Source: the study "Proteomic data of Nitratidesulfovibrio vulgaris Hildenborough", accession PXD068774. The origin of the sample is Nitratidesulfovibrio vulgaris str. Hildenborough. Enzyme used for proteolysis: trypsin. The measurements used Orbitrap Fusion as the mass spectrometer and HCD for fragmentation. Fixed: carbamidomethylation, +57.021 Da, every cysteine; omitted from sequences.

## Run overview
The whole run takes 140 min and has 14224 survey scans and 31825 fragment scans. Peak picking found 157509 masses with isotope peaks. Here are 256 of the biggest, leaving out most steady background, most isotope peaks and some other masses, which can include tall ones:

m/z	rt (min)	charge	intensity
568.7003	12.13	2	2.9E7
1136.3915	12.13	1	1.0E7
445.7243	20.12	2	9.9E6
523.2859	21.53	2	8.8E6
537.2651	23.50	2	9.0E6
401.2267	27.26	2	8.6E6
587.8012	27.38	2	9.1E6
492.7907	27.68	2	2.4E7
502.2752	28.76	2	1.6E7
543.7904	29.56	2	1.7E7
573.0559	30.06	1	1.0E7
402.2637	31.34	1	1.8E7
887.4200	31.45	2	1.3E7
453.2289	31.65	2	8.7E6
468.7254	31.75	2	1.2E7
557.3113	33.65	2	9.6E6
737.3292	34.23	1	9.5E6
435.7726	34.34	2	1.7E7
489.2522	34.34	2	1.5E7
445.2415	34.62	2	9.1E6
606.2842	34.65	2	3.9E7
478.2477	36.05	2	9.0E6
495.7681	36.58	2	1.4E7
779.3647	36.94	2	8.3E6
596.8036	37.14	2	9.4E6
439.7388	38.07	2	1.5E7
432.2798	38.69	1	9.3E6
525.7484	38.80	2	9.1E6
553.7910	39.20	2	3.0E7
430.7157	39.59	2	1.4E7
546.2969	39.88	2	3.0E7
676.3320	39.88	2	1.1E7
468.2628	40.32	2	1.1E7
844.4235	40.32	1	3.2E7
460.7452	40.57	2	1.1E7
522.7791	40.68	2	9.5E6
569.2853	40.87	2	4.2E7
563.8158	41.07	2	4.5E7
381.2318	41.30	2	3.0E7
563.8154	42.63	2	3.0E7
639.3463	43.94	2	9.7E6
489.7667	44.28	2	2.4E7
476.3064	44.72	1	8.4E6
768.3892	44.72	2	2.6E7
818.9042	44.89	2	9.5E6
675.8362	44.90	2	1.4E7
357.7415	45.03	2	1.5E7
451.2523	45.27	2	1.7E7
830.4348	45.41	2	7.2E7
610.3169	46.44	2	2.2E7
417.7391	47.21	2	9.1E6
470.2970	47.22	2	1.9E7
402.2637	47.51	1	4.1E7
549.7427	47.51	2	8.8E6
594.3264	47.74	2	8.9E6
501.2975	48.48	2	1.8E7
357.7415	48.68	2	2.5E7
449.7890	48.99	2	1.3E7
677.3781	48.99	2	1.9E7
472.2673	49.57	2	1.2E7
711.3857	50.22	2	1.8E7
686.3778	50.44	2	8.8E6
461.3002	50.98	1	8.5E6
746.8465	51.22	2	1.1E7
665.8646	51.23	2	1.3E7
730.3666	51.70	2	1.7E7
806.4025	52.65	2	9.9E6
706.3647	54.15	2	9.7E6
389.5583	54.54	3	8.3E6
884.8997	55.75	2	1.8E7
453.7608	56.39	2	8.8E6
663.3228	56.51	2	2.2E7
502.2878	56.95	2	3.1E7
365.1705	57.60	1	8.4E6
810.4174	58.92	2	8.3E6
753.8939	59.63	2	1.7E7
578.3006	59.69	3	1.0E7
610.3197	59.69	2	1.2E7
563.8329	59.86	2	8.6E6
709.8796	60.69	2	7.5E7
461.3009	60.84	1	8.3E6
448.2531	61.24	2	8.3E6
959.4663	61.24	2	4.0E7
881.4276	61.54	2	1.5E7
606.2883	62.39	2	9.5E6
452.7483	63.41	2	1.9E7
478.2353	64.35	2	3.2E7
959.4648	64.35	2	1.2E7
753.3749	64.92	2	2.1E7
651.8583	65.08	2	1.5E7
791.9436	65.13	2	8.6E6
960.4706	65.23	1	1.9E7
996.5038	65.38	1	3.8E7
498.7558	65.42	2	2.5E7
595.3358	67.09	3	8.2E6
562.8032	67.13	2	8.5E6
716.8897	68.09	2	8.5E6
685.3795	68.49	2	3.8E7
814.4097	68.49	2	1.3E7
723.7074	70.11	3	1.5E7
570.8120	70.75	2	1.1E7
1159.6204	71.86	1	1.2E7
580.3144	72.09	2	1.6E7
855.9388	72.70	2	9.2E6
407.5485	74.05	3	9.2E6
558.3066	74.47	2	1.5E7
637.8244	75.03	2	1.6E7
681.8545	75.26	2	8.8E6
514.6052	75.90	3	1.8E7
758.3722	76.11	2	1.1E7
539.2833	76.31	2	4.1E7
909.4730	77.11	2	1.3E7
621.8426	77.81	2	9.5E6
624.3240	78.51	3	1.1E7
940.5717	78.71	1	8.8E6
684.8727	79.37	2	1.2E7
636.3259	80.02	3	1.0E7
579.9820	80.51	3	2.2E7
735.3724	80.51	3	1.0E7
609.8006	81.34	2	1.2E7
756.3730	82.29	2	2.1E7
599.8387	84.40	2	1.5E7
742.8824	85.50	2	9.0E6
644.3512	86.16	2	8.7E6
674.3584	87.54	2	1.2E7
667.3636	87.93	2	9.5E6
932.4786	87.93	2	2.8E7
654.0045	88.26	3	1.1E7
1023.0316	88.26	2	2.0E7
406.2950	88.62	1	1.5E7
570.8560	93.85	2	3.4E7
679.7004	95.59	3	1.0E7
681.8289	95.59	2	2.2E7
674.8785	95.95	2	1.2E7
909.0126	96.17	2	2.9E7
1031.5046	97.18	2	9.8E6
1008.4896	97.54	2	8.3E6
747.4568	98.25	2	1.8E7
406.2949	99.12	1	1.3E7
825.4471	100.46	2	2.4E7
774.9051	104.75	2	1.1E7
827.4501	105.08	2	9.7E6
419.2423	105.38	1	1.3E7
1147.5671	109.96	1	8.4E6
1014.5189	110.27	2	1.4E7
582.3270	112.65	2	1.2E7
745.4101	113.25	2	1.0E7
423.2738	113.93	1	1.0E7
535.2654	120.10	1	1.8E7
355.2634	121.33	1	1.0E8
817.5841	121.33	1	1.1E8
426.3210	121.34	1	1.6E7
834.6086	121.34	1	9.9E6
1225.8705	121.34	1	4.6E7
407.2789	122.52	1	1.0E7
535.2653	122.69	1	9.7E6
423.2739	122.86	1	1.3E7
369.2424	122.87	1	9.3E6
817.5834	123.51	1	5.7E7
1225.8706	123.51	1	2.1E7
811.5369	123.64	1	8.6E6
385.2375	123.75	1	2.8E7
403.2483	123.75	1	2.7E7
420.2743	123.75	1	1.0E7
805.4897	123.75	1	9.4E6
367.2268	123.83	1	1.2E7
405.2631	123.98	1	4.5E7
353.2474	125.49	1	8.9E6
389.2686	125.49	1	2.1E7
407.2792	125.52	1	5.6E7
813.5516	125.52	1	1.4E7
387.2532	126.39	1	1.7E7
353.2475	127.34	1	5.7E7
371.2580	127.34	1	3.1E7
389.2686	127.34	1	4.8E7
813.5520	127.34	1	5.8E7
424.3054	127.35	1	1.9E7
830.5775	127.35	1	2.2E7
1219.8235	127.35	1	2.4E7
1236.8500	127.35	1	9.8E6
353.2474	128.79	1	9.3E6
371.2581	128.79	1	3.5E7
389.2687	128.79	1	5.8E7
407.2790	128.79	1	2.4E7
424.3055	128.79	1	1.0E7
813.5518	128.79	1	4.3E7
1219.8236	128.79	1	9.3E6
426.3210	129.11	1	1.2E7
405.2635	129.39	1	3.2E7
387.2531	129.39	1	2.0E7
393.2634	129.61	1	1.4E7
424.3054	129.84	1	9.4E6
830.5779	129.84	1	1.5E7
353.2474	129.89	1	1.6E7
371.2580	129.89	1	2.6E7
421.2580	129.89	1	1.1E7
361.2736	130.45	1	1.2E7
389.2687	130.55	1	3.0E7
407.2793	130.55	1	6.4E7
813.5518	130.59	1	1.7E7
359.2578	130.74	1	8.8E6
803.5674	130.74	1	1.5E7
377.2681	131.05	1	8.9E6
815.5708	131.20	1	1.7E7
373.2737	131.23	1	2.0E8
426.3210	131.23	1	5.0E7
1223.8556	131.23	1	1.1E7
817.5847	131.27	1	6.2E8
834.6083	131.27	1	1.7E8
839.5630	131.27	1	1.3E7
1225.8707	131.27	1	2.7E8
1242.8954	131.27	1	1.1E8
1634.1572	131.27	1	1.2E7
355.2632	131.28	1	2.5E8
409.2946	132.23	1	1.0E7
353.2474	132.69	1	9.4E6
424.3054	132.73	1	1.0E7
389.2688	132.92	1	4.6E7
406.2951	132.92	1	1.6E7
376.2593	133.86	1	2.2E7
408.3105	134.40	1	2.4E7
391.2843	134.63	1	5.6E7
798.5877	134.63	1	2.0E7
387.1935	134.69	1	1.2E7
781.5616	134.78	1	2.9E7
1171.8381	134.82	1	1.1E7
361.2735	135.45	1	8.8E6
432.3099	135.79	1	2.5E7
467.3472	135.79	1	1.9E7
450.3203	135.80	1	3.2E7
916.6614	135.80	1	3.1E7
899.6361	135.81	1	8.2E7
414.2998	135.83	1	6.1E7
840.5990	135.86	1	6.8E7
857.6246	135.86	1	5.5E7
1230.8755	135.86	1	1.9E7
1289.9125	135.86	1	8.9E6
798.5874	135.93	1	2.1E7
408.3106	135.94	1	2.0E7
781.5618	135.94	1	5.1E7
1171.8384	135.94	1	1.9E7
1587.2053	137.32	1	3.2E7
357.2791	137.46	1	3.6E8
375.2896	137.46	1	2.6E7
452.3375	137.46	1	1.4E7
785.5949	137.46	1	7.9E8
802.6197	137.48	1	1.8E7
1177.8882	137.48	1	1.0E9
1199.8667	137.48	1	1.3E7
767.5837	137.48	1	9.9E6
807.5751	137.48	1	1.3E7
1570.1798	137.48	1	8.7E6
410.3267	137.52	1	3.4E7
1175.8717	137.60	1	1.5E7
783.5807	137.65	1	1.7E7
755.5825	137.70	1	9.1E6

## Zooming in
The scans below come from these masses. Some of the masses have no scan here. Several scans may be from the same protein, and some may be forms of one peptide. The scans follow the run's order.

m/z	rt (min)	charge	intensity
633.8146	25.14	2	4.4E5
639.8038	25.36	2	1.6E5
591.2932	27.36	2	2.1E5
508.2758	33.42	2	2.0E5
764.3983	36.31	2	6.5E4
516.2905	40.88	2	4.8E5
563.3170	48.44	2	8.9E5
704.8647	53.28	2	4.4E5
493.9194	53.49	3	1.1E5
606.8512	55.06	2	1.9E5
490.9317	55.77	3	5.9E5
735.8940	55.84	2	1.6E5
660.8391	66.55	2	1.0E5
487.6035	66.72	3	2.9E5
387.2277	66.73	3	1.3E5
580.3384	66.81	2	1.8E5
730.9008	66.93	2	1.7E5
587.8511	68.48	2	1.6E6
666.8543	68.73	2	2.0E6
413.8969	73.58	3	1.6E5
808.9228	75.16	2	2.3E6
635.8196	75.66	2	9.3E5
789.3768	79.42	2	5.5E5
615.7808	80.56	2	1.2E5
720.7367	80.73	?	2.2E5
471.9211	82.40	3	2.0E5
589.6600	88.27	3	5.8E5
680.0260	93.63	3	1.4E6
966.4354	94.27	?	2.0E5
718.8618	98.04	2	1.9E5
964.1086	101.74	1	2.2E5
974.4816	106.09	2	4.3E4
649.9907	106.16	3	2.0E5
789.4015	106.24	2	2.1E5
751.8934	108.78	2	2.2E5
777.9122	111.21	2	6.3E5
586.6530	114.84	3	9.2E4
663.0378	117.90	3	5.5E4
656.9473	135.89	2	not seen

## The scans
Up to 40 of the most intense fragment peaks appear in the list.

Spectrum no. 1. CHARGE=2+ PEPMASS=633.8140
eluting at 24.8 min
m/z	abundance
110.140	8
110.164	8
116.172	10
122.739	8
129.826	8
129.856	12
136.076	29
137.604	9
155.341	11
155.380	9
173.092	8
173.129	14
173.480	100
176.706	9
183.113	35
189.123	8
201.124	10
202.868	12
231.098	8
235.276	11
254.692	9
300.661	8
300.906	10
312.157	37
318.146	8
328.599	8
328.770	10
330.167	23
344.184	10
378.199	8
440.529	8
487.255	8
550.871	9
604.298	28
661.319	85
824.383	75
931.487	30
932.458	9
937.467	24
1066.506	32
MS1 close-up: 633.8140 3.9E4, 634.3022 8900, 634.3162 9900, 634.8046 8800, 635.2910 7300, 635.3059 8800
Peak labels: 378.199 y4, 604.298 y6 +PE, 661.319 y7 +G, 824.383 y8 +Y, 937.467 y9 +I, 1066.506 y10 +E, 201.124 b2 +VT, 330.167 b3 +E, 183.113 b2-H2O, 312.157 b3-H2O, 173.129 a2, 231.098 int(TE), 318.146 int(YGP), 344.184 int(TEI), 136.076 immonium Y
Plausible peptides:
- VTEIYGPESSGK, confident
Source protein: Protein RecA (recA, P62214)

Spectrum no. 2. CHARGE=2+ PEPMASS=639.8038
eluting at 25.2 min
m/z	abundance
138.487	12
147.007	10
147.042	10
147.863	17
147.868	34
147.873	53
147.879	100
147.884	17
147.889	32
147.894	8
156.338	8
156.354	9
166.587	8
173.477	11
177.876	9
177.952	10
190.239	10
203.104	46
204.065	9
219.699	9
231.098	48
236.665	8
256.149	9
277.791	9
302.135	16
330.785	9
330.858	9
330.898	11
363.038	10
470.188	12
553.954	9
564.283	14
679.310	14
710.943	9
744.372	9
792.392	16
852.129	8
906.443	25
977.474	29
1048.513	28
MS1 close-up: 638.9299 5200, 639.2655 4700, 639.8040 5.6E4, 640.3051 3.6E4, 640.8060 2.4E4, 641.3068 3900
Peak labels: 564.283 y5, 679.310 y6 +D, 792.392 y7 +L, 906.443 y8 +N, 977.474 y9 +A, 1048.513 y10 +A, 231.098 b2 +TE, 302.135 b3 +A, 470.188 b5-NH3, 203.104 a2
Plausible peptides:
- TEAANLDASMQK, confident
Source protein: Zinc resistance-associated protein homolog (DVU_3384, Q725P0)

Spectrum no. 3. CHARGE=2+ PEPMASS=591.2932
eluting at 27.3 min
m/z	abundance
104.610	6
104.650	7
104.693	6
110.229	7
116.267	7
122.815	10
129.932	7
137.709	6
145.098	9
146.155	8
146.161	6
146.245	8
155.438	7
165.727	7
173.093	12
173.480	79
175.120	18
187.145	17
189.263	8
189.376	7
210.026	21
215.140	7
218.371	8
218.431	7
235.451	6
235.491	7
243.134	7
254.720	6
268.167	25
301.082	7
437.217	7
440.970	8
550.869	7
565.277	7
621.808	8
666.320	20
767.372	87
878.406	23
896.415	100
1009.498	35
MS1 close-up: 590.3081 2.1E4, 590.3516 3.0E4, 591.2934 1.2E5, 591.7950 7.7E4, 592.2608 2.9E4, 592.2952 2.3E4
Peak labels: 175.120 y1 +R, 437.217 y3 +FD, 565.277 y4 +Q, 666.320 y5 +T, 767.372 y6 +T, 896.415 y7 +E, 1009.498 y8 +I, 173.093 b2 +AT, 878.406 y7-H2O, 268.167 b3-H2O, 145.098 a2, 187.145 int(TI-CO), 215.140 int(TI), 243.134 int(IE)
Plausible peptides:
- ATIETTQFDR, confident
Source protein: histidine kinase (DVU_2962, Q726Z4)

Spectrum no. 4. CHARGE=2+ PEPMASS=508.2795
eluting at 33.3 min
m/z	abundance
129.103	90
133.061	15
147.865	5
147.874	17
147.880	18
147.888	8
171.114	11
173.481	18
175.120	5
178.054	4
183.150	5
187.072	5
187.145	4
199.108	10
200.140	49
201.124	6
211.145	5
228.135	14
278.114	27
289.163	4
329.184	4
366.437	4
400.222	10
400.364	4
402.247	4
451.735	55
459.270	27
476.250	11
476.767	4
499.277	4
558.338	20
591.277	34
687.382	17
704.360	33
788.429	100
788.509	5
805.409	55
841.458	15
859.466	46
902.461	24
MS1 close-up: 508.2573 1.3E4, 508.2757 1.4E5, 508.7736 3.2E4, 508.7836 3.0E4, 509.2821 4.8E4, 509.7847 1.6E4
Peak labels: 175.120 y1 +R, 476.250 y4 +ETA, 591.277 y5 +D, 704.360 y6 +L, 805.409 y7 +T, 902.461 y8 +P, 451.735 y8++, 211.145 b2 +LP, 183.150 a2
Plausible peptides:
- LPTLDETAR, fairly confident
Source protein: histidine kinase (DVU_3152, Q726F6)

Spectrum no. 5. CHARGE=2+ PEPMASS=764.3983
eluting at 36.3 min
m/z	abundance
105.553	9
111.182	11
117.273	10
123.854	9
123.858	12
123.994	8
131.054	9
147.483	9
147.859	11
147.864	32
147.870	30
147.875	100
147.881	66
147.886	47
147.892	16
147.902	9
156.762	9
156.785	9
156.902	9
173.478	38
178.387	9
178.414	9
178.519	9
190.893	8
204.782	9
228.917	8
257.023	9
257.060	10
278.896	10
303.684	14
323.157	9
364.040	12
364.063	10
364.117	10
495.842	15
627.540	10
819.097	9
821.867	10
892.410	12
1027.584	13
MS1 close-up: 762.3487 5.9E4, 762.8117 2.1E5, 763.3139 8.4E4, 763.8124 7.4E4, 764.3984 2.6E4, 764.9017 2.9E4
Peak labels: -
Plausible peptides: no confident match

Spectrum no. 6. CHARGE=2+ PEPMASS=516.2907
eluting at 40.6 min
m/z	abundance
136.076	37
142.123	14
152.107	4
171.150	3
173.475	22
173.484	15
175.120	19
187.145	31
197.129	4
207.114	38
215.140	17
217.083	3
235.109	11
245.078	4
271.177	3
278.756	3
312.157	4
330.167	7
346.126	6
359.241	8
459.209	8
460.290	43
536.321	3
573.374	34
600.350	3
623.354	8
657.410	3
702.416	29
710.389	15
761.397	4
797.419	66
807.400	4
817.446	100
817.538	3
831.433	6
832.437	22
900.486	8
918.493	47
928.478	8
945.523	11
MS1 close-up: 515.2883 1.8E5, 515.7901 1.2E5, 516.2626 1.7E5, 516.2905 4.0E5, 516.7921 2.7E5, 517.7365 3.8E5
Peak labels: 175.120 y1 +R, 359.241 y3 +AL, 460.290 y4 +T, 573.374 y5 +I, 702.416 y6 +E, 817.446 y7 +D, 918.493 y8 +T, 215.140 b2 +LT, 330.167 b3 +D, 459.209 b4 +E, 271.177 y2-NH3, 900.486 y8-H2O, 197.129 b2-H2O, 312.157 b3-H2O, 187.145 a2, 217.083 int(TD), 245.078 int(DE), 346.126 int(TDE)
Plausible peptides:
- LTDEITALR, confident
Source protein: Zinc resistance-associated protein homolog (DVU_3384, Q725P0)
Probable second peptide in the scan: AYSSSTLFR, charge 2, m/z 516.26; its peaks: 235.109 b2, 536.321 y4, 623.354 y5, 710.389 y6, 797.419 y7

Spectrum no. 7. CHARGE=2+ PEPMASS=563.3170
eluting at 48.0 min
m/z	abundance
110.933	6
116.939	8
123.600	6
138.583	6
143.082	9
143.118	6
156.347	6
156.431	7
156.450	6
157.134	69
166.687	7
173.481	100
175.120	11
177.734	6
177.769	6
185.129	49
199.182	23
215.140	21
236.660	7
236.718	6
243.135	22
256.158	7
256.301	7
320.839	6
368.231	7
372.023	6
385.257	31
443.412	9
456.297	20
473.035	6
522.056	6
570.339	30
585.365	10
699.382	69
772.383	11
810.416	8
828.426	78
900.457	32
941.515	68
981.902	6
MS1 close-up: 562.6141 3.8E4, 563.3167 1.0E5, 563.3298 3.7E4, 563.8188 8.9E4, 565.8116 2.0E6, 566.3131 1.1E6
Peak labels: 175.120 y1 +R, 385.257 y3 +PL, 456.297 y4 +A, 570.339 y5 +N, 699.382 y6 +E, 828.426 y7 +E, 941.515 y8 +L, 185.129 b2 +AL, 368.231 y3-NH3, 810.416 y7-H2O, 157.134 a2, 215.140 int(LE-CO), 243.135 int(LE)
Plausible peptides:
- ALLEENAPLR, confident
Source protein: Protein RecA (recA, P62214)

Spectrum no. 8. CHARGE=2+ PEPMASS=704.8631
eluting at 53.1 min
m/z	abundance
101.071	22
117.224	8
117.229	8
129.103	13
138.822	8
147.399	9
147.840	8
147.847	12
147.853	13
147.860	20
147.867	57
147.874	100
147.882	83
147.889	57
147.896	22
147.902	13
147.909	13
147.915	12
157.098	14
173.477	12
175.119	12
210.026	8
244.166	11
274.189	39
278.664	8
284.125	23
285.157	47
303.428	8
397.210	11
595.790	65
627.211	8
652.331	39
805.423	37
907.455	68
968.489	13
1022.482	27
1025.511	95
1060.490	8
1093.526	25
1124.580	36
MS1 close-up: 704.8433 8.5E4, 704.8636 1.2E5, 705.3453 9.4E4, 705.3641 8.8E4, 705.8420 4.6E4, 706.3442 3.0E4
Peak labels: 175.119 y1 +R, 274.189 y2 +V, 805.423 y7, 968.489 y8 +Y, 1025.511 y9 +G, 1124.580 y10 +V, 157.098 b2 +GV, 285.157 b3 +Q, 129.103 a2, 101.071 immonium Q
Plausible peptides:
- GVQVGYVGPYDVR, confident
Source protein: histidine kinase (DVU_2962, Q726Z4)

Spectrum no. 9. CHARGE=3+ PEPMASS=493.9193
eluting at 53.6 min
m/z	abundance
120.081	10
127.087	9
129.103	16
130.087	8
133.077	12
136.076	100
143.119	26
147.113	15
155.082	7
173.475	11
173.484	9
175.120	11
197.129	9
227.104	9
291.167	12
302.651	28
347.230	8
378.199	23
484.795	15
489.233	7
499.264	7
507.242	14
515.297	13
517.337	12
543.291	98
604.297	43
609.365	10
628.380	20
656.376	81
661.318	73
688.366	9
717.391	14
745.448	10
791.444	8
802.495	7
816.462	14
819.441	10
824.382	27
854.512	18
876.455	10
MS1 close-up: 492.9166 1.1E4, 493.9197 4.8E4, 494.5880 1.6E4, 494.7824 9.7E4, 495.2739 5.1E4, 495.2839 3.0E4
Against scan 1, this peptide measures about 213.12 Da heavier. Shared peaks include scan 1's y4, y6, y7 and y8. Moved by the same mass: scan 1's b3 to 543.291 (b5 here).
Peak labels: 147.113 y1 +K, 291.167 y3 +SG, 378.199 y4 +S, 507.242 y5 +E, 604.297 y6 +P, 302.651 y6++, 661.318 y7 +G, 824.382 y8 +Y, 543.291 b5, 656.376 b6 +I, 819.441 b7 +Y, 876.455 b8 +G, 129.103 y1-H2O, 130.087 y1-NH3, 489.233 y5-H2O, 515.297 a5, 628.380 a6, 791.444 a7, 127.087 int(GP-CO), 155.082 int(GP), 227.104 int(PE), 136.076 immonium Y
Plausible peptides:
- GRVTEIYGPESSGK, confident
Source protein: Protein RecA (recA, P62214)

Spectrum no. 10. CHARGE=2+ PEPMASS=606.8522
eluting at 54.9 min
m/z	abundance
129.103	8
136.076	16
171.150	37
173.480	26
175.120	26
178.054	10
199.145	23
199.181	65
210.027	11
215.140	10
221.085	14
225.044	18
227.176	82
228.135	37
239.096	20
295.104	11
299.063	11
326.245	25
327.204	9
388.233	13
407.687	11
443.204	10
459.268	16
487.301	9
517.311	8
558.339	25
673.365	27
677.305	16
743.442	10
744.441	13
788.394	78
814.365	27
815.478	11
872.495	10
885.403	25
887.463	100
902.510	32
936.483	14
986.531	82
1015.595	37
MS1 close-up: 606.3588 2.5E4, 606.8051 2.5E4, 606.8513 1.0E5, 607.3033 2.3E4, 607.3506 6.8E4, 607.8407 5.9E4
Peak labels: 175.120 y1 +R, 388.233 y3 +VN, 459.268 y4 +A, 558.339 y5 +V, 673.365 y6 +D, 788.394 y7 +D, 887.463 y8 +V, 986.531 y9 +V, 227.176 b2 +LL, 326.245 b3 +V, 199.181 a2
Plausible peptides:
- LLVVDDVAVNR, confident
Source protein: Response regulator (DVU_2578, Q728M5)
Probable second peptide in the scan: VVISTNIVGGVR, charge 2, m/z 607.37; its peaks: 199.145 b2, 487.301 y5, 815.478 y8, 902.510 y9, 1015.595 y10

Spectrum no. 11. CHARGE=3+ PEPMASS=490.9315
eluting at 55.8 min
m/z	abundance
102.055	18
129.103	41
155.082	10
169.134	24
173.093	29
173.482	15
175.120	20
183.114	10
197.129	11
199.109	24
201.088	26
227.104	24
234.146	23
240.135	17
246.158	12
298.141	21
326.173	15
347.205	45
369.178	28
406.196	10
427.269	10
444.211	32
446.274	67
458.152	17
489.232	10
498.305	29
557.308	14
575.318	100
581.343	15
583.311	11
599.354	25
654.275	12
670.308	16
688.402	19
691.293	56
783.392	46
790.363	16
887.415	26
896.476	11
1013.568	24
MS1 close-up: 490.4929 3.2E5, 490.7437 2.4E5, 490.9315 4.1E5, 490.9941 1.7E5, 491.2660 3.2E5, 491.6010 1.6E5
Peak labels: 175.120 y1 +R, 246.158 y2 +A, 347.205 y3 +T, 446.274 y4 +V, 575.318 y5 +E, 688.402 y6 +L, 1013.568 y9 +PDL, 201.088 b2 +AE, 670.308 b6, 783.392 b7 +L, 896.476 b8 +L, 557.308 y5-H2O, 173.093 a2, 326.173 int(PDL), 102.055 immonium E
Plausible peptides:
- AEEKPDLLEVTAR, confident
Source protein: Anthranilate synthase, glutamine amidotransferase component (trpG, Q72EV2)

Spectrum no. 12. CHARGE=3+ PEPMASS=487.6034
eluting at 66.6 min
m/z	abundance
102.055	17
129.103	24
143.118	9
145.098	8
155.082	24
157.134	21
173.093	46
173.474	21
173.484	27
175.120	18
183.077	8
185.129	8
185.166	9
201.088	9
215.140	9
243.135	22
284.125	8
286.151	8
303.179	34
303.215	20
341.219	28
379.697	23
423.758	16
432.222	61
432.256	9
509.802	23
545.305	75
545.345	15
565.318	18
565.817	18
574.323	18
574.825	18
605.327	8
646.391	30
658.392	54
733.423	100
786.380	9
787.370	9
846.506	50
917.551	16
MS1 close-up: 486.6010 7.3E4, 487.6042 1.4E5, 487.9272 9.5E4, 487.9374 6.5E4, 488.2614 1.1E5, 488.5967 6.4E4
Peak labels: 303.215 y2 +RK, 432.256 y3 +E, 545.345 y4 +I, 646.391 y5 +T, 733.423 y6 +S, 846.506 y7 +L, 423.758 y7++, 917.551 y8 +A, 509.802 y9++ +T, 574.323 y10++ +E, 201.088 b2 +EA, 129.103 y1-H2O, 565.318 y10-H2O++, 183.077 b2-H2O, 102.055 a1, 173.093 a2, 157.134 int(AL-CO), 185.129 int(AL), 215.140 int(TI), 243.135 int(LE), 286.151 int(ER), 565.817 y10-H2O++ iso1, 574.825 y10++ iso1
Plausible peptides:
- EALETALSTIERK, confident
Source protein: Protein RecA (recA, P62214)

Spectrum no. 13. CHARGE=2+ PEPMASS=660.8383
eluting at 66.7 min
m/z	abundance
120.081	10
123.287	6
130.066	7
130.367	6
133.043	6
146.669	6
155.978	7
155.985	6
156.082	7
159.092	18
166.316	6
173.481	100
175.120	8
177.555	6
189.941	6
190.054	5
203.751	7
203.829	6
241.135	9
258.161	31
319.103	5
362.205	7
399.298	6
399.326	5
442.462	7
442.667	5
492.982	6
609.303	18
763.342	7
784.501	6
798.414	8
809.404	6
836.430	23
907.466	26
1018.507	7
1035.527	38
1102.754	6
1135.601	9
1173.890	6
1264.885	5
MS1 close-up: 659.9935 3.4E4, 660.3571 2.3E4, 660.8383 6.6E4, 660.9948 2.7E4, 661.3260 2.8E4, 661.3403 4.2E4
Peak labels: 175.120 y1 +R, 609.303 y5, 836.430 y7 +NL, 907.466 y8 +A, 1035.527 y9 +Q, 1018.507 y9-NH3, 258.161 a2, 120.081 immonium F, 159.092 immonium W
Plausible peptides:
- WVQANLSEFAR, confident
Source protein: Tetratricopeptide repeat protein (DVU_0399, Q72F16)

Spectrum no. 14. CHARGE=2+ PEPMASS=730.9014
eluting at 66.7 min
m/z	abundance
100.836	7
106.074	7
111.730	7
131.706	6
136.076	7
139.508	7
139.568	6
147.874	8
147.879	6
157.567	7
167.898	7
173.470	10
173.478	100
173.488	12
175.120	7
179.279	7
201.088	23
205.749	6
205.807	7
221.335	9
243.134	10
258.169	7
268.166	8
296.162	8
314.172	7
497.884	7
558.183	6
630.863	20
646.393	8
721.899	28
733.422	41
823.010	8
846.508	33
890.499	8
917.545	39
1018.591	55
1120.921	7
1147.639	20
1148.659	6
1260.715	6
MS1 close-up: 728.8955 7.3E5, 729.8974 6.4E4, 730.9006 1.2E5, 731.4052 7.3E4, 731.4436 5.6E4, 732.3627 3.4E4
The same neutral mass as scan 12, at another charge and at about the same time. Shared peaks include scan 12's b2, y5, y6, y7 and y8.
Peak labels: 646.393 y5, 733.422 y6 +S, 846.508 y7 +L, 917.545 y8 +A, 1018.591 y9 +T, 1147.639 y10 +E, 1260.715 y11 +L, 630.863 y11++, 201.088 b2 +EA, 314.172 b3 +L, 296.162 b3-H2O, 721.899 prec-H2O++, 243.134 int(LE)
Plausible peptides:
- EALETALSTIERK, confident
Source protein: Protein RecA (recA, P62214)

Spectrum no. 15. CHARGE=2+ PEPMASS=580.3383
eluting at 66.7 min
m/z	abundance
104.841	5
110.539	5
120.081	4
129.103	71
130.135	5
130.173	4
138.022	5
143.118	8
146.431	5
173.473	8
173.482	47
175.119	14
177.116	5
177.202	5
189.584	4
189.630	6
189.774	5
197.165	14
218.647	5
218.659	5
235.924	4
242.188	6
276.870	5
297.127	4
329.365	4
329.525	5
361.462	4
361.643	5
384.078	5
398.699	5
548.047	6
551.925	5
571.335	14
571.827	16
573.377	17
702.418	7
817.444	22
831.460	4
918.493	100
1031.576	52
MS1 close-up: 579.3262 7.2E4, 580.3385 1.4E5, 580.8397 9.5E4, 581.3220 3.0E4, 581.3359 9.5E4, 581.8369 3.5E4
Compared with scan 6, the neutral mass is about 128.10 Da heavier. Shared peaks include that scan's y1, y5, y6, y7 and y8.
Peak labels: 175.119 y1 +R, 573.377 y5, 702.418 y6 +E, 817.444 y7 +D, 918.493 y8 +T, 1031.576 y9 +L, 242.188 b2 +KL, 571.335 prec-H2O++, 571.827 prec-NH3++
Plausible peptides:
- KLTDEITALR, confident
Source protein: Zinc resistance-associated protein homolog (DVU_3384, Q725P0)

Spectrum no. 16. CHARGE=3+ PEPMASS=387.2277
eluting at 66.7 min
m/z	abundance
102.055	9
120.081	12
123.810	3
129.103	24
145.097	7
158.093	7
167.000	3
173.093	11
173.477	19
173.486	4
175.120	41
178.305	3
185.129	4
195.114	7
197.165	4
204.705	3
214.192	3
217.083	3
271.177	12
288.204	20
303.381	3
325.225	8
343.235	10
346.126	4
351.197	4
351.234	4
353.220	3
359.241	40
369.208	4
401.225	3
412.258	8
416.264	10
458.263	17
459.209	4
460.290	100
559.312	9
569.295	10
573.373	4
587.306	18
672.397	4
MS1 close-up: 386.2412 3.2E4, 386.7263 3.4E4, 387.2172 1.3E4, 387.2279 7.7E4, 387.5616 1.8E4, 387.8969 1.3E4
Compared with scan 6, the neutral mass is about 128.09 Da heavier. The peaks in common include that scan's y1, y3, y4 and y5. Moved by the same mass: scan 6's b2 to 343.235 (b3 here), b3 to 458.263 (b4 here), b4 to 587.306 (b5 here).
Peak labels: 175.120 y1 +R, 288.204 y2 +L, 359.241 y3 +A, 460.290 y4 +T, 573.373 y5 +I, 343.235 b3 +KLT, 458.263 b4 +D, 587.306 b5 +E, 401.225 b7++ +IT, 158.093 y1-NH3, 271.177 y2-NH3, 325.225 b3-H2O, 569.295 b5-H2O, 214.192 a2, 559.312 a5, 145.097 int(TA-CO), 173.093 int(TA), 185.129 int(AL), 217.083 int(TD), 346.126 int(TDE), 459.209 int(LTDE), 102.055 immonium E
Plausible peptides:
- KLTDEITALR, confident
Source protein: Zinc resistance-associated protein homolog (DVU_3384, Q725P0)

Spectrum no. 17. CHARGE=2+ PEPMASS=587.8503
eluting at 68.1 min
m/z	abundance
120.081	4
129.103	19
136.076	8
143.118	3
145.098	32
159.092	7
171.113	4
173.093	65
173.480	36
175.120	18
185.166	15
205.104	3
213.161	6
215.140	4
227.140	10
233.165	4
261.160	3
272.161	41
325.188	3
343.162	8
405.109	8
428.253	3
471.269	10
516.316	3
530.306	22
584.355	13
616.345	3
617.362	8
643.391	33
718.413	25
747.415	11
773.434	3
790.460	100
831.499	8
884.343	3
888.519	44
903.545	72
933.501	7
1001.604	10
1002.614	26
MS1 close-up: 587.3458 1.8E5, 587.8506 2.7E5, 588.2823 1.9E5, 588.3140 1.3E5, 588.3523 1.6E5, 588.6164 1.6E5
Peak labels: 175.120 y1 +R, 530.306 y4 +NQI, 643.391 y5 +I, 790.460 y6 +F, 903.545 y7 +I, 1002.614 y8 +V, 173.093 b2 +TA, 272.161 b3 +V, 773.434 y6-NH3, 145.098 a2, 143.118 int(AV-CO), 171.113 int(AV), 185.166 int(VI-CO), 213.161 int(VI), 233.165 int(IF-CO), 261.160 int(IF), 120.081 immonium F
Plausible peptides:
- TAVIFINQIR, confident
Source protein: Protein RecA (recA, P62214)
Probable second peptide in the scan: TAIGLTTIIDR, charge 2, m/z 587.35; its peaks: 516.316 y4, 617.362 y5, 718.413 y6, 831.499 y7, 888.519 y8, 1001.604 y9

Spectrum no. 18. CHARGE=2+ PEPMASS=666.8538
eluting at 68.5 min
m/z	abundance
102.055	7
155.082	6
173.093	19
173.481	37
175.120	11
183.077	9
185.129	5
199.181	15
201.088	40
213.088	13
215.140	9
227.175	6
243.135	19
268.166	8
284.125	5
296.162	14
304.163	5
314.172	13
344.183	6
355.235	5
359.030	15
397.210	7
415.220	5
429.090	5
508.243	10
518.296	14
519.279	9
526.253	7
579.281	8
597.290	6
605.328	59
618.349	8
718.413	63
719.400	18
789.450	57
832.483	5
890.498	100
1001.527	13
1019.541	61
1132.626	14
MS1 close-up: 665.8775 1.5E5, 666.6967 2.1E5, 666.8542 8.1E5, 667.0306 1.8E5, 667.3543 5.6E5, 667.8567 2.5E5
Relative to scan 14, this peptide measures about 128.10 Da lighter. Recurring here: that scan's b2 and b3. Shifted by that mass: scan 14's y5 to 518.296 (y4 here), y6 to 605.328 (y5 here), y7 to 718.413 (y6 here), y8 to 789.450 (y7 here), y9 to 890.498 (y8 here).
Peak labels: 175.120 y1 +R, 304.163 y2 +E, 518.296 y4 +TI, 605.328 y5 +S, 718.413 y6 +L, 789.450 y7 +A, 890.498 y8 +T, 1019.541 y9 +E, 1132.626 y10 +L, 201.088 b2 +EA, 314.172 b3 +L, 1001.527 y9-H2O, 183.077 b2-H2O, 296.162 b3-H2O, 526.253 b5-H2O, 597.290 b6-H2O, 102.055 a1, 173.093 a2, 185.129 int(AL), 215.140 int(TI), 243.135 int(LE), 344.183 int(LET), 415.220 int(ALET)
Plausible peptides:
- EALETALSTIER, confident
Source protein: Protein RecA (recA, P62214)

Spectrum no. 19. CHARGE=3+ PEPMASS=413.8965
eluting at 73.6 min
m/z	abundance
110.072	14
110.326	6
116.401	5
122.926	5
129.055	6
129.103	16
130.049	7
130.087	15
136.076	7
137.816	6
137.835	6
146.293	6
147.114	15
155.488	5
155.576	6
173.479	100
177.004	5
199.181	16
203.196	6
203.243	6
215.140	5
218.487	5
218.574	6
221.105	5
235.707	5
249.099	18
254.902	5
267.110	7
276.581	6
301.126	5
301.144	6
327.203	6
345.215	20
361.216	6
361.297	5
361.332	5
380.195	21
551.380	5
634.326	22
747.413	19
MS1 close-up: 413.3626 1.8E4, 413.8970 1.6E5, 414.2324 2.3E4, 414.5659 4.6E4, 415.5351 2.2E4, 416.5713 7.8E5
Peak labels: 147.114 y1 +K, 345.215 y3 +PT, 634.326 y6 +GMT, 747.413 y7 +L, 129.103 y1-H2O, 130.087 y1-NH3, 327.203 y3-H2O, 199.181 a2, 380.195 int(IEH), 110.072 immonium H
Plausible peptides:
- LIEHLGMTPTK, fairly confident
Source protein: Protein RecA (recA, P62214)

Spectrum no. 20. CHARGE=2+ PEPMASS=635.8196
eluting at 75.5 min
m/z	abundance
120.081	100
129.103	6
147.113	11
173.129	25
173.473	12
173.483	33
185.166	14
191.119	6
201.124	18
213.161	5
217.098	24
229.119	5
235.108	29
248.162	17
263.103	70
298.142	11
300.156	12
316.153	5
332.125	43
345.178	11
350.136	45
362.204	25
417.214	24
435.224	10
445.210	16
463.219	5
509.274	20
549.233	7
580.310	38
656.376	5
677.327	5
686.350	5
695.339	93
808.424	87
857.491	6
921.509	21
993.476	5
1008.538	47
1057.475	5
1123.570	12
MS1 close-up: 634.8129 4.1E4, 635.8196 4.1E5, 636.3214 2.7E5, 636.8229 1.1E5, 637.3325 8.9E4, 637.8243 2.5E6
Peak labels: 147.113 y1 +K, 248.162 y2 +T, 362.204 y3 +N, 509.274 y4 +F, 580.310 y5 +A, 695.339 y6 +D, 808.424 y7 +I, 921.509 y8 +L, 1008.538 y9 +S, 1123.570 y10 +D, 263.103 b2 +FD, 350.136 b3 +S, 463.219 b4 +L, 129.103 y1-H2O, 345.178 y3-NH3, 677.327 y6-H2O, 332.125 b3-H2O, 445.210 b4-H2O, 235.108 a2, 435.224 a4, 173.129 int(SL-CO), 201.124 int(SL), 229.119 int(ID), 298.142 int(DSL-H2O), 300.156 int(IDA), 316.153 int(DSL), 120.081 immonium F
Plausible peptides:
- FDSLIDAFNTK, confident
Source protein: Zinc resistance-associated protein homolog (DVU_3384, Q725P0)

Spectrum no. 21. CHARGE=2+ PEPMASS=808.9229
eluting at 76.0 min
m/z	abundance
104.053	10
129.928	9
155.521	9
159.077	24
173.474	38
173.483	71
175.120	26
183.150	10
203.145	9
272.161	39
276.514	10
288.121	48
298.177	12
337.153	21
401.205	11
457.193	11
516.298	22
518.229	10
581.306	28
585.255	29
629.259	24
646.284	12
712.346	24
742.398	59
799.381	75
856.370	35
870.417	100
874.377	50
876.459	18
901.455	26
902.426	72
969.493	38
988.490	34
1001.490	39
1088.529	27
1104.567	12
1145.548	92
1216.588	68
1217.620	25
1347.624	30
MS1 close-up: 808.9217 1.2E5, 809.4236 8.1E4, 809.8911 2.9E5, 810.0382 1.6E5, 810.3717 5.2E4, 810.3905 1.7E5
Peak labels: 159.077 b2 +TG, 288.121 b3 +E, 401.205 b4 +I, 742.398 b7 +IDL, 1001.490 b10 +GSD
Plausible peptides:
- TGEIIDLGSDAGIIDK, fairly confident
Source protein: Protein RecA (recA, P62214)
Probable second peptide in the scan: QPQYEPMPTEEQVASMYAATR, charge 3, m/z 809.70; its peaks: 175.120 y1, 581.306 y5, 646.284 b5, 712.346 y6, 799.381 y7, 870.417 y8, 874.377 b7, 969.493 y9

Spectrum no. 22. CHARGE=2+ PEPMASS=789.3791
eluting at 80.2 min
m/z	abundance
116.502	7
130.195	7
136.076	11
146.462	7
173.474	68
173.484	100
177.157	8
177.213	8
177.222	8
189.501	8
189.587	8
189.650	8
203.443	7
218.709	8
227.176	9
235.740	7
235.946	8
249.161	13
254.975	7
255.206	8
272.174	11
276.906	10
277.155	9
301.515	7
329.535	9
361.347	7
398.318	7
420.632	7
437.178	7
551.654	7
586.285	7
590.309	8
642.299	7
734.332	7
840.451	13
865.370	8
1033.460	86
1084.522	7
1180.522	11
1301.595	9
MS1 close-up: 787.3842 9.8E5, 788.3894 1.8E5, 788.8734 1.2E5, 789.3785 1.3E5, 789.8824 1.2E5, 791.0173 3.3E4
Peak labels: 272.174 y2 +PR, 734.332 y7, 865.370 y8 +M, 1033.460 y10 +PA, 1180.522 y11 +F, 227.176 b2 +LL
Plausible peptides:
- LLGNFPAMTGGSCPR, fairly confident
Source protein: Anthranilate synthase, glutamine amidotransferase component (trpG, Q72EV2)

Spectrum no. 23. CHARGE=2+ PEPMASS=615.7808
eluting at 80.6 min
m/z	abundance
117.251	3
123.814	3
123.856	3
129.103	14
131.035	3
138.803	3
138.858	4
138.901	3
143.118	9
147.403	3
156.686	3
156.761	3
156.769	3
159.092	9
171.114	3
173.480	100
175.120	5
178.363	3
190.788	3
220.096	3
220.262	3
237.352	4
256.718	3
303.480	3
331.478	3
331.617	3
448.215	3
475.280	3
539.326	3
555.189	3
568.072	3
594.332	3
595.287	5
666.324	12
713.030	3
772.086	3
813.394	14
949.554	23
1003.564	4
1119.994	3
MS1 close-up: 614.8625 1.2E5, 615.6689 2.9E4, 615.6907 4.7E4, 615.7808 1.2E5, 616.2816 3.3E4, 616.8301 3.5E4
Peak labels: 175.120 y1 +R, 448.215 y4 +GSE, 595.287 y5 +F, 666.324 y6 +A, 813.394 y7 +F, 159.092 immonium W
Plausible peptides:
- SGSWFAFGSER, confident
Source protein: Protein RecA (recA, P62214)

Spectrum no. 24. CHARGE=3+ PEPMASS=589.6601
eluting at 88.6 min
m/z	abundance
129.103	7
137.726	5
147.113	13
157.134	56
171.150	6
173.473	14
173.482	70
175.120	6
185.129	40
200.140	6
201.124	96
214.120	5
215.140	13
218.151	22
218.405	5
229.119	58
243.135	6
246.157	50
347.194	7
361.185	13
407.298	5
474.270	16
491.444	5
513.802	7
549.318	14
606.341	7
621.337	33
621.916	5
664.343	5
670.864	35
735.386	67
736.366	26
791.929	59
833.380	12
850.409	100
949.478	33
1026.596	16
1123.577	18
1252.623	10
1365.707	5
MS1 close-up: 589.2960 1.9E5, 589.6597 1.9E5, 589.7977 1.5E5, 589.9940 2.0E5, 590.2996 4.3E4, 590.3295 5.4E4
Peak labels: 147.113 y1 +K, 218.151 y2 +A, 347.194 y3 +E, 1026.596 y9, 513.802 y9++, 549.318 y10++ +A, 606.341 y11++ +N, 670.864 y12++ +E, 735.386 y13++ +E, 791.929 y14++ +L, 185.129 b2 +AL, 129.103 y1-H2O, 200.140 y2-H2O, 201.124 y2-NH3, 157.134 a2, 215.140 int(LE-CO), 243.135 int(LE)
Plausible peptides:
- ALLEENAPLREAIEAK, confident
Source protein: Protein RecA (recA, P62214)

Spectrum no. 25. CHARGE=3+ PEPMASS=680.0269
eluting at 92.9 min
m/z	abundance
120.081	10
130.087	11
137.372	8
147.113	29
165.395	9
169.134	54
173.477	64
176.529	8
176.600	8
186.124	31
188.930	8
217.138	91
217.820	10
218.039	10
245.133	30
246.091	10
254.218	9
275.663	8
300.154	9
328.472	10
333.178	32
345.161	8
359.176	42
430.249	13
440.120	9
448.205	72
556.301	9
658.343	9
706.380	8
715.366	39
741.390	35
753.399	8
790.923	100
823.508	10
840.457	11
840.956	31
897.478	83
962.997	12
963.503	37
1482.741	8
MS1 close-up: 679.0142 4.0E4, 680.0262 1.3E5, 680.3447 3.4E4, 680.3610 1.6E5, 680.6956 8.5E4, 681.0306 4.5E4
Peak labels: -
Plausible peptides: not identified

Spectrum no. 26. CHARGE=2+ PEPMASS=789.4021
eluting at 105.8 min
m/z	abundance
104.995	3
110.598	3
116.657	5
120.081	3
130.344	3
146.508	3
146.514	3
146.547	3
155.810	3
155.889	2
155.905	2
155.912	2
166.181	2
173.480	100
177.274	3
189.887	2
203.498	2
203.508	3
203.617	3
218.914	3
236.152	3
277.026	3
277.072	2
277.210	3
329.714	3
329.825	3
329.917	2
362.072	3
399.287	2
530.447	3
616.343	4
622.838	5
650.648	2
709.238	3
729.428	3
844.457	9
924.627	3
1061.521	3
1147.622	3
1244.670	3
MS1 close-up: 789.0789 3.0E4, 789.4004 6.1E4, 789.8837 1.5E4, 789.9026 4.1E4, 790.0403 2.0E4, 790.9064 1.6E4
Peak labels: 616.343 y6, 729.428 y7 +L, 844.457 y8 +D, 1147.622 y11 +GFV, 1244.670 y12 +P, 622.838 y12++, 120.081 immonium F
Plausible peptides:
- GEFPGFVDLGVIDGR, fairly confident
Source protein: histidine kinase (DVU_2962, Q726Z4)

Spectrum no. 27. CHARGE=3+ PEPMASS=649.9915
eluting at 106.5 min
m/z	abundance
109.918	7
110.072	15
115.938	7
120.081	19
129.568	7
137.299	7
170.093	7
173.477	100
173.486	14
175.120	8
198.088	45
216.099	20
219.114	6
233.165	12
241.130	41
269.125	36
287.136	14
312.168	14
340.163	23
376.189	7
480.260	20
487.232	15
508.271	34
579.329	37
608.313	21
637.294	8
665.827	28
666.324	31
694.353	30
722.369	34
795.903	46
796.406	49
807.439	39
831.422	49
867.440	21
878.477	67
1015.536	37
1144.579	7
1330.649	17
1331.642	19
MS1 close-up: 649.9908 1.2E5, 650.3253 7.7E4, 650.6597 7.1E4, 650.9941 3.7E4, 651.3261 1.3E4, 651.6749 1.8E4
Peak labels: 175.120 y1 +R, 480.260 y4 +AYA, 579.329 y5 +V, 694.353 y6 +D, 807.439 y7 +L, 878.477 y8 +A, 1015.536 y9 +H, 508.271 y9++, 1144.579 y10 +E, 608.313 y11++ +A, 1330.649 y12 +D, 665.827 y12++, 722.369 y13++ +I, 795.903 y14++ +F, 831.422 y15++ +A, 216.099 b3 +GGT, 287.136 b4 +A, 198.088 b3-H2O, 269.125 b4-H2O, 340.163 b5-H2O, 487.232 b6-H2O, 219.114 int(AF), 376.189 int(FID), 110.072 immonium H, 120.081 immonium F, 666.324 y12++ iso1, 796.406 y14++ iso1, 1331.642 y12 iso1
Plausible peptides:
- GGTAAFIDAEHALDVAYAR, confident
Source protein: Protein RecA (recA, P62214)

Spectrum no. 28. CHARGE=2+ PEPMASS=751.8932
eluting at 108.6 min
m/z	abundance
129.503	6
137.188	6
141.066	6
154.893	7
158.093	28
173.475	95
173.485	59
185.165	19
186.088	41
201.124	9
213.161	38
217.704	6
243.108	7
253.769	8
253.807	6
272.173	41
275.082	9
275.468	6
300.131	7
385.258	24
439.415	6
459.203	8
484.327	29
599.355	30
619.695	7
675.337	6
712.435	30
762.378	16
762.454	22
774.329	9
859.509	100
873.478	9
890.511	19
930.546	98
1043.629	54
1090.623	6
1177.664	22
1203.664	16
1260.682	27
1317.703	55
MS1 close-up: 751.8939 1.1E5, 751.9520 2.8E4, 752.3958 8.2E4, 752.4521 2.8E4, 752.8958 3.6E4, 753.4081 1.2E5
Peak labels: 272.173 y2 +PR, 385.258 y3 +L, 484.327 y4 +V, 599.355 y5 +D, 712.435 y6 +L, 859.509 y7 +F, 930.546 y8 +A, 1043.629 y9 +L, 1203.664 y10 +C, 1260.682 y11 +G, 1317.703 y12 +G, 186.088 b2 +NA, 243.108 b3 +G, 300.131 b4 +G, 774.329 b8-NH3, 158.093 a2, 185.165 int(VL-CO), 213.161 int(VL), 275.082 int(GGC)
Plausible peptides:
- NAGGCLAFLDVLPR, confident
Source protein: Anthranilate synthase, glutamine amidotransferase component (trpG, Q72EV2)

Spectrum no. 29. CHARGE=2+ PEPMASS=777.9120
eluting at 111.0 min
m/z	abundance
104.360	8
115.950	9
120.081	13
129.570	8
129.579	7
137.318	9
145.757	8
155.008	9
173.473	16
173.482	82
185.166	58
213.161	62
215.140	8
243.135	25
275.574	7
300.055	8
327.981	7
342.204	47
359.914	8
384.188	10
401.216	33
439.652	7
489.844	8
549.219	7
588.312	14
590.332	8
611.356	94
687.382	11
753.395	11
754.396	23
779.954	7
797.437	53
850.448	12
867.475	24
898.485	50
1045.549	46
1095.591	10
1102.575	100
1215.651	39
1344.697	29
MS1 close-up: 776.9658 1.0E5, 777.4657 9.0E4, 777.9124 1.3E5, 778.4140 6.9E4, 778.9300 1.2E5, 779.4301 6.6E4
Peak labels: 590.332 y6, 753.395 y7 +Y, 120.081 immonium F
Plausible peptides:
- EALFDILYGTGISR, tentative
Source protein: Protein RecA (recA, P62214), if the peptide is right

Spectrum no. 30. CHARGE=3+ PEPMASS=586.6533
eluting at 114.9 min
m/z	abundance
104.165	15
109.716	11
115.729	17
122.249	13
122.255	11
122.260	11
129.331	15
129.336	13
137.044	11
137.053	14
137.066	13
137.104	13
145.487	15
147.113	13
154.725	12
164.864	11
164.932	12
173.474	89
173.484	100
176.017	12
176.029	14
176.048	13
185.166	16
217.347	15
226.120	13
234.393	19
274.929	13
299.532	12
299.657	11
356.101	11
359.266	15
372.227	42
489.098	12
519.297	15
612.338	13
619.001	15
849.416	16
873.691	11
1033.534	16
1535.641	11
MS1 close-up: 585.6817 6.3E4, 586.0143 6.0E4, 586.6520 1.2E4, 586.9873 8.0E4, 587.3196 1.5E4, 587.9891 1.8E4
Peak labels: 147.113 y1 +K, 372.227 y3 +PQ, 519.297 y4 +F, 849.416 y7 +SQD, 1033.534 y9 +AL, 612.338 b7
Plausible peptides:
- AGLAADLIALSQDFPQK, fairly confident
Source protein: histidine kinase (DVU_2962, Q726Z4)

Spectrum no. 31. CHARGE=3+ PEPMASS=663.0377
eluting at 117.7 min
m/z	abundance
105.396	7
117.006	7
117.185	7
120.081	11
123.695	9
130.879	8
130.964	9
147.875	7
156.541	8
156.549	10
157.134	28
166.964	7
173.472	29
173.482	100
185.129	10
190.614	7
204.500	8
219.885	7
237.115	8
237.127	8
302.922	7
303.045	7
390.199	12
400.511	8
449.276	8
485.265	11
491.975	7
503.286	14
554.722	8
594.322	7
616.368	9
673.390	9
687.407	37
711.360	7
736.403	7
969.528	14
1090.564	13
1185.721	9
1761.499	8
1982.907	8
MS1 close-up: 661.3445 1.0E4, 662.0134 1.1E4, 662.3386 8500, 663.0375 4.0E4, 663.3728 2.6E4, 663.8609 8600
Peak labels: 390.199 y3 +NEK, 503.286 y4 +I, 616.368 y5 +I, 687.407 y6 +A, 449.276 y8++ +PL, 185.129 b2 +LA, 1090.564 b11, 157.134 a2
Plausible peptides:
- LAAGVAHEINNPLAIINEK, fairly confident
Source protein: histidine kinase (DVU_2962, Q726Z4)

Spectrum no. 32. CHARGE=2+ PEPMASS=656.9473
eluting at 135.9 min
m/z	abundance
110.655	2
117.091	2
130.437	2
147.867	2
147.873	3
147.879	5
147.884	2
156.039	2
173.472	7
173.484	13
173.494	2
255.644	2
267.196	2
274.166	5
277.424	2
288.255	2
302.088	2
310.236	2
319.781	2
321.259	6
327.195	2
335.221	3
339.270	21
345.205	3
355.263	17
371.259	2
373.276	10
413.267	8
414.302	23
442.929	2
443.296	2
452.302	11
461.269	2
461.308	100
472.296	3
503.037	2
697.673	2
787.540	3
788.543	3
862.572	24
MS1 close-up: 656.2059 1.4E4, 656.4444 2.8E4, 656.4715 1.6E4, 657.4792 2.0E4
Peak labels: -
Plausible peptides: unknown

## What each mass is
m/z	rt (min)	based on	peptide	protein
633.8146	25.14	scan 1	VTEIYGPESSGK	recA
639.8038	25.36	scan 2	TEAANLDASMQK	DVU_3384
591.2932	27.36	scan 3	ATIETTQFDR	histidine kinase (Q726Z4)
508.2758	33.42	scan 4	LPTLDETAR	histidine kinase (Q726F6)
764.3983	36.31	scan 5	unknown	-
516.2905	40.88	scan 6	LTDEITALR	DVU_3384
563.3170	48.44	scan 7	ALLEENAPLR	recA
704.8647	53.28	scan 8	GVQVGYVGPYDVR	histidine kinase (Q726Z4)
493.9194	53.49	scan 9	GRVTEIYGPESSGK	recA
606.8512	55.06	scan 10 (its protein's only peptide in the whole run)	LLVVDDVAVNR	Response regulator (Q728M5) (rests on one peptide)
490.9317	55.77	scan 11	AEEKPDLLEVTAR	trpG
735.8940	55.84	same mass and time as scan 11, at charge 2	AEEKPDLLEVTAR	trpG
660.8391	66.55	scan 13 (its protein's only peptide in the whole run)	WVQANLSEFAR	Tetratricopeptide repeat protein (Q72F16) (rests on one peptide)
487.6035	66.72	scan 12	EALETALSTIERK	recA
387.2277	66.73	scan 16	KLTDEITALR	DVU_3384
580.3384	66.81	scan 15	KLTDEITALR	DVU_3384
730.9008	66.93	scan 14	EALETALSTIERK	recA
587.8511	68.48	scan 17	TAVIFINQIR	recA
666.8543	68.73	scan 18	EALETALSTIER	recA
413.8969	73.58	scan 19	LIEHLGMTPTK	recA
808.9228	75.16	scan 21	TGEIIDLGSDAGIIDK	recA
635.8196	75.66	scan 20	FDSLIDAFNTK	DVU_3384
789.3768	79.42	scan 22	LLGNFPAMTGGSCPR	trpG
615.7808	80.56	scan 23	SGSWFAFGSER	recA
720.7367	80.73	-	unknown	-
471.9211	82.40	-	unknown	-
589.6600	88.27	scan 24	ALLEENAPLREAIEAK	recA
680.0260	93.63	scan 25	unknown	-
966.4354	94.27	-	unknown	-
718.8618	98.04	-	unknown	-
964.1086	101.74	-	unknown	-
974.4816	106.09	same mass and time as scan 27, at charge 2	GGTAAFIDAEHALDVAYAR	recA
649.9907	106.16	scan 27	GGTAAFIDAEHALDVAYAR	recA
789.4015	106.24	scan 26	GEFPGFVDLGVIDGR	histidine kinase (Q726Z4)
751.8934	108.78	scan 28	NAGGCLAFLDVLPR	trpG
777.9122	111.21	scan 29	EALFDILYGTGISR (uncertain)	recA, if the peptide is right
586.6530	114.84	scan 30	AGLAADLIALSQDFPQK	histidine kinase (Q726Z4)
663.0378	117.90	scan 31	LAAGVAHEINNPLAIINEK	histidine kinase (Q726Z4)
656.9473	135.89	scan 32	unknown	-

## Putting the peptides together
- Scans 1, 7, 9, 12, 14, 17, 18, 19, 21, 23, 24 and 27: 11 peptides of Protein RecA (recA, P62214). These scans cover residues 15-27, 66-79, 94-112, 194-203, 279-305 and 315-341 of its 357 residues. Scan 29 may belong here too.
- Scans 2, 6, 15, 16 and 20: 4 peptides of Zinc resistance-associated protein homolog (DVU_3384, Q725P0). These scans cover residues 56-66, 97-106 and 111-122 of its 173 residues.
- Scans 3, 8, 26, 30 and 31: 5 peptides of histidine kinase (DVU_2962, Q726Z4). These scans cover residues 118-145, 196-205 and 351-386 of its 577 residues.
- Scans 11, 22 and 28: 3 peptides of Anthranilate synthase, glutamine amidotransferase component (trpG, Q72EV2). These scans cover residues 59-72, 135-147 and 181-195 of its 209 residues.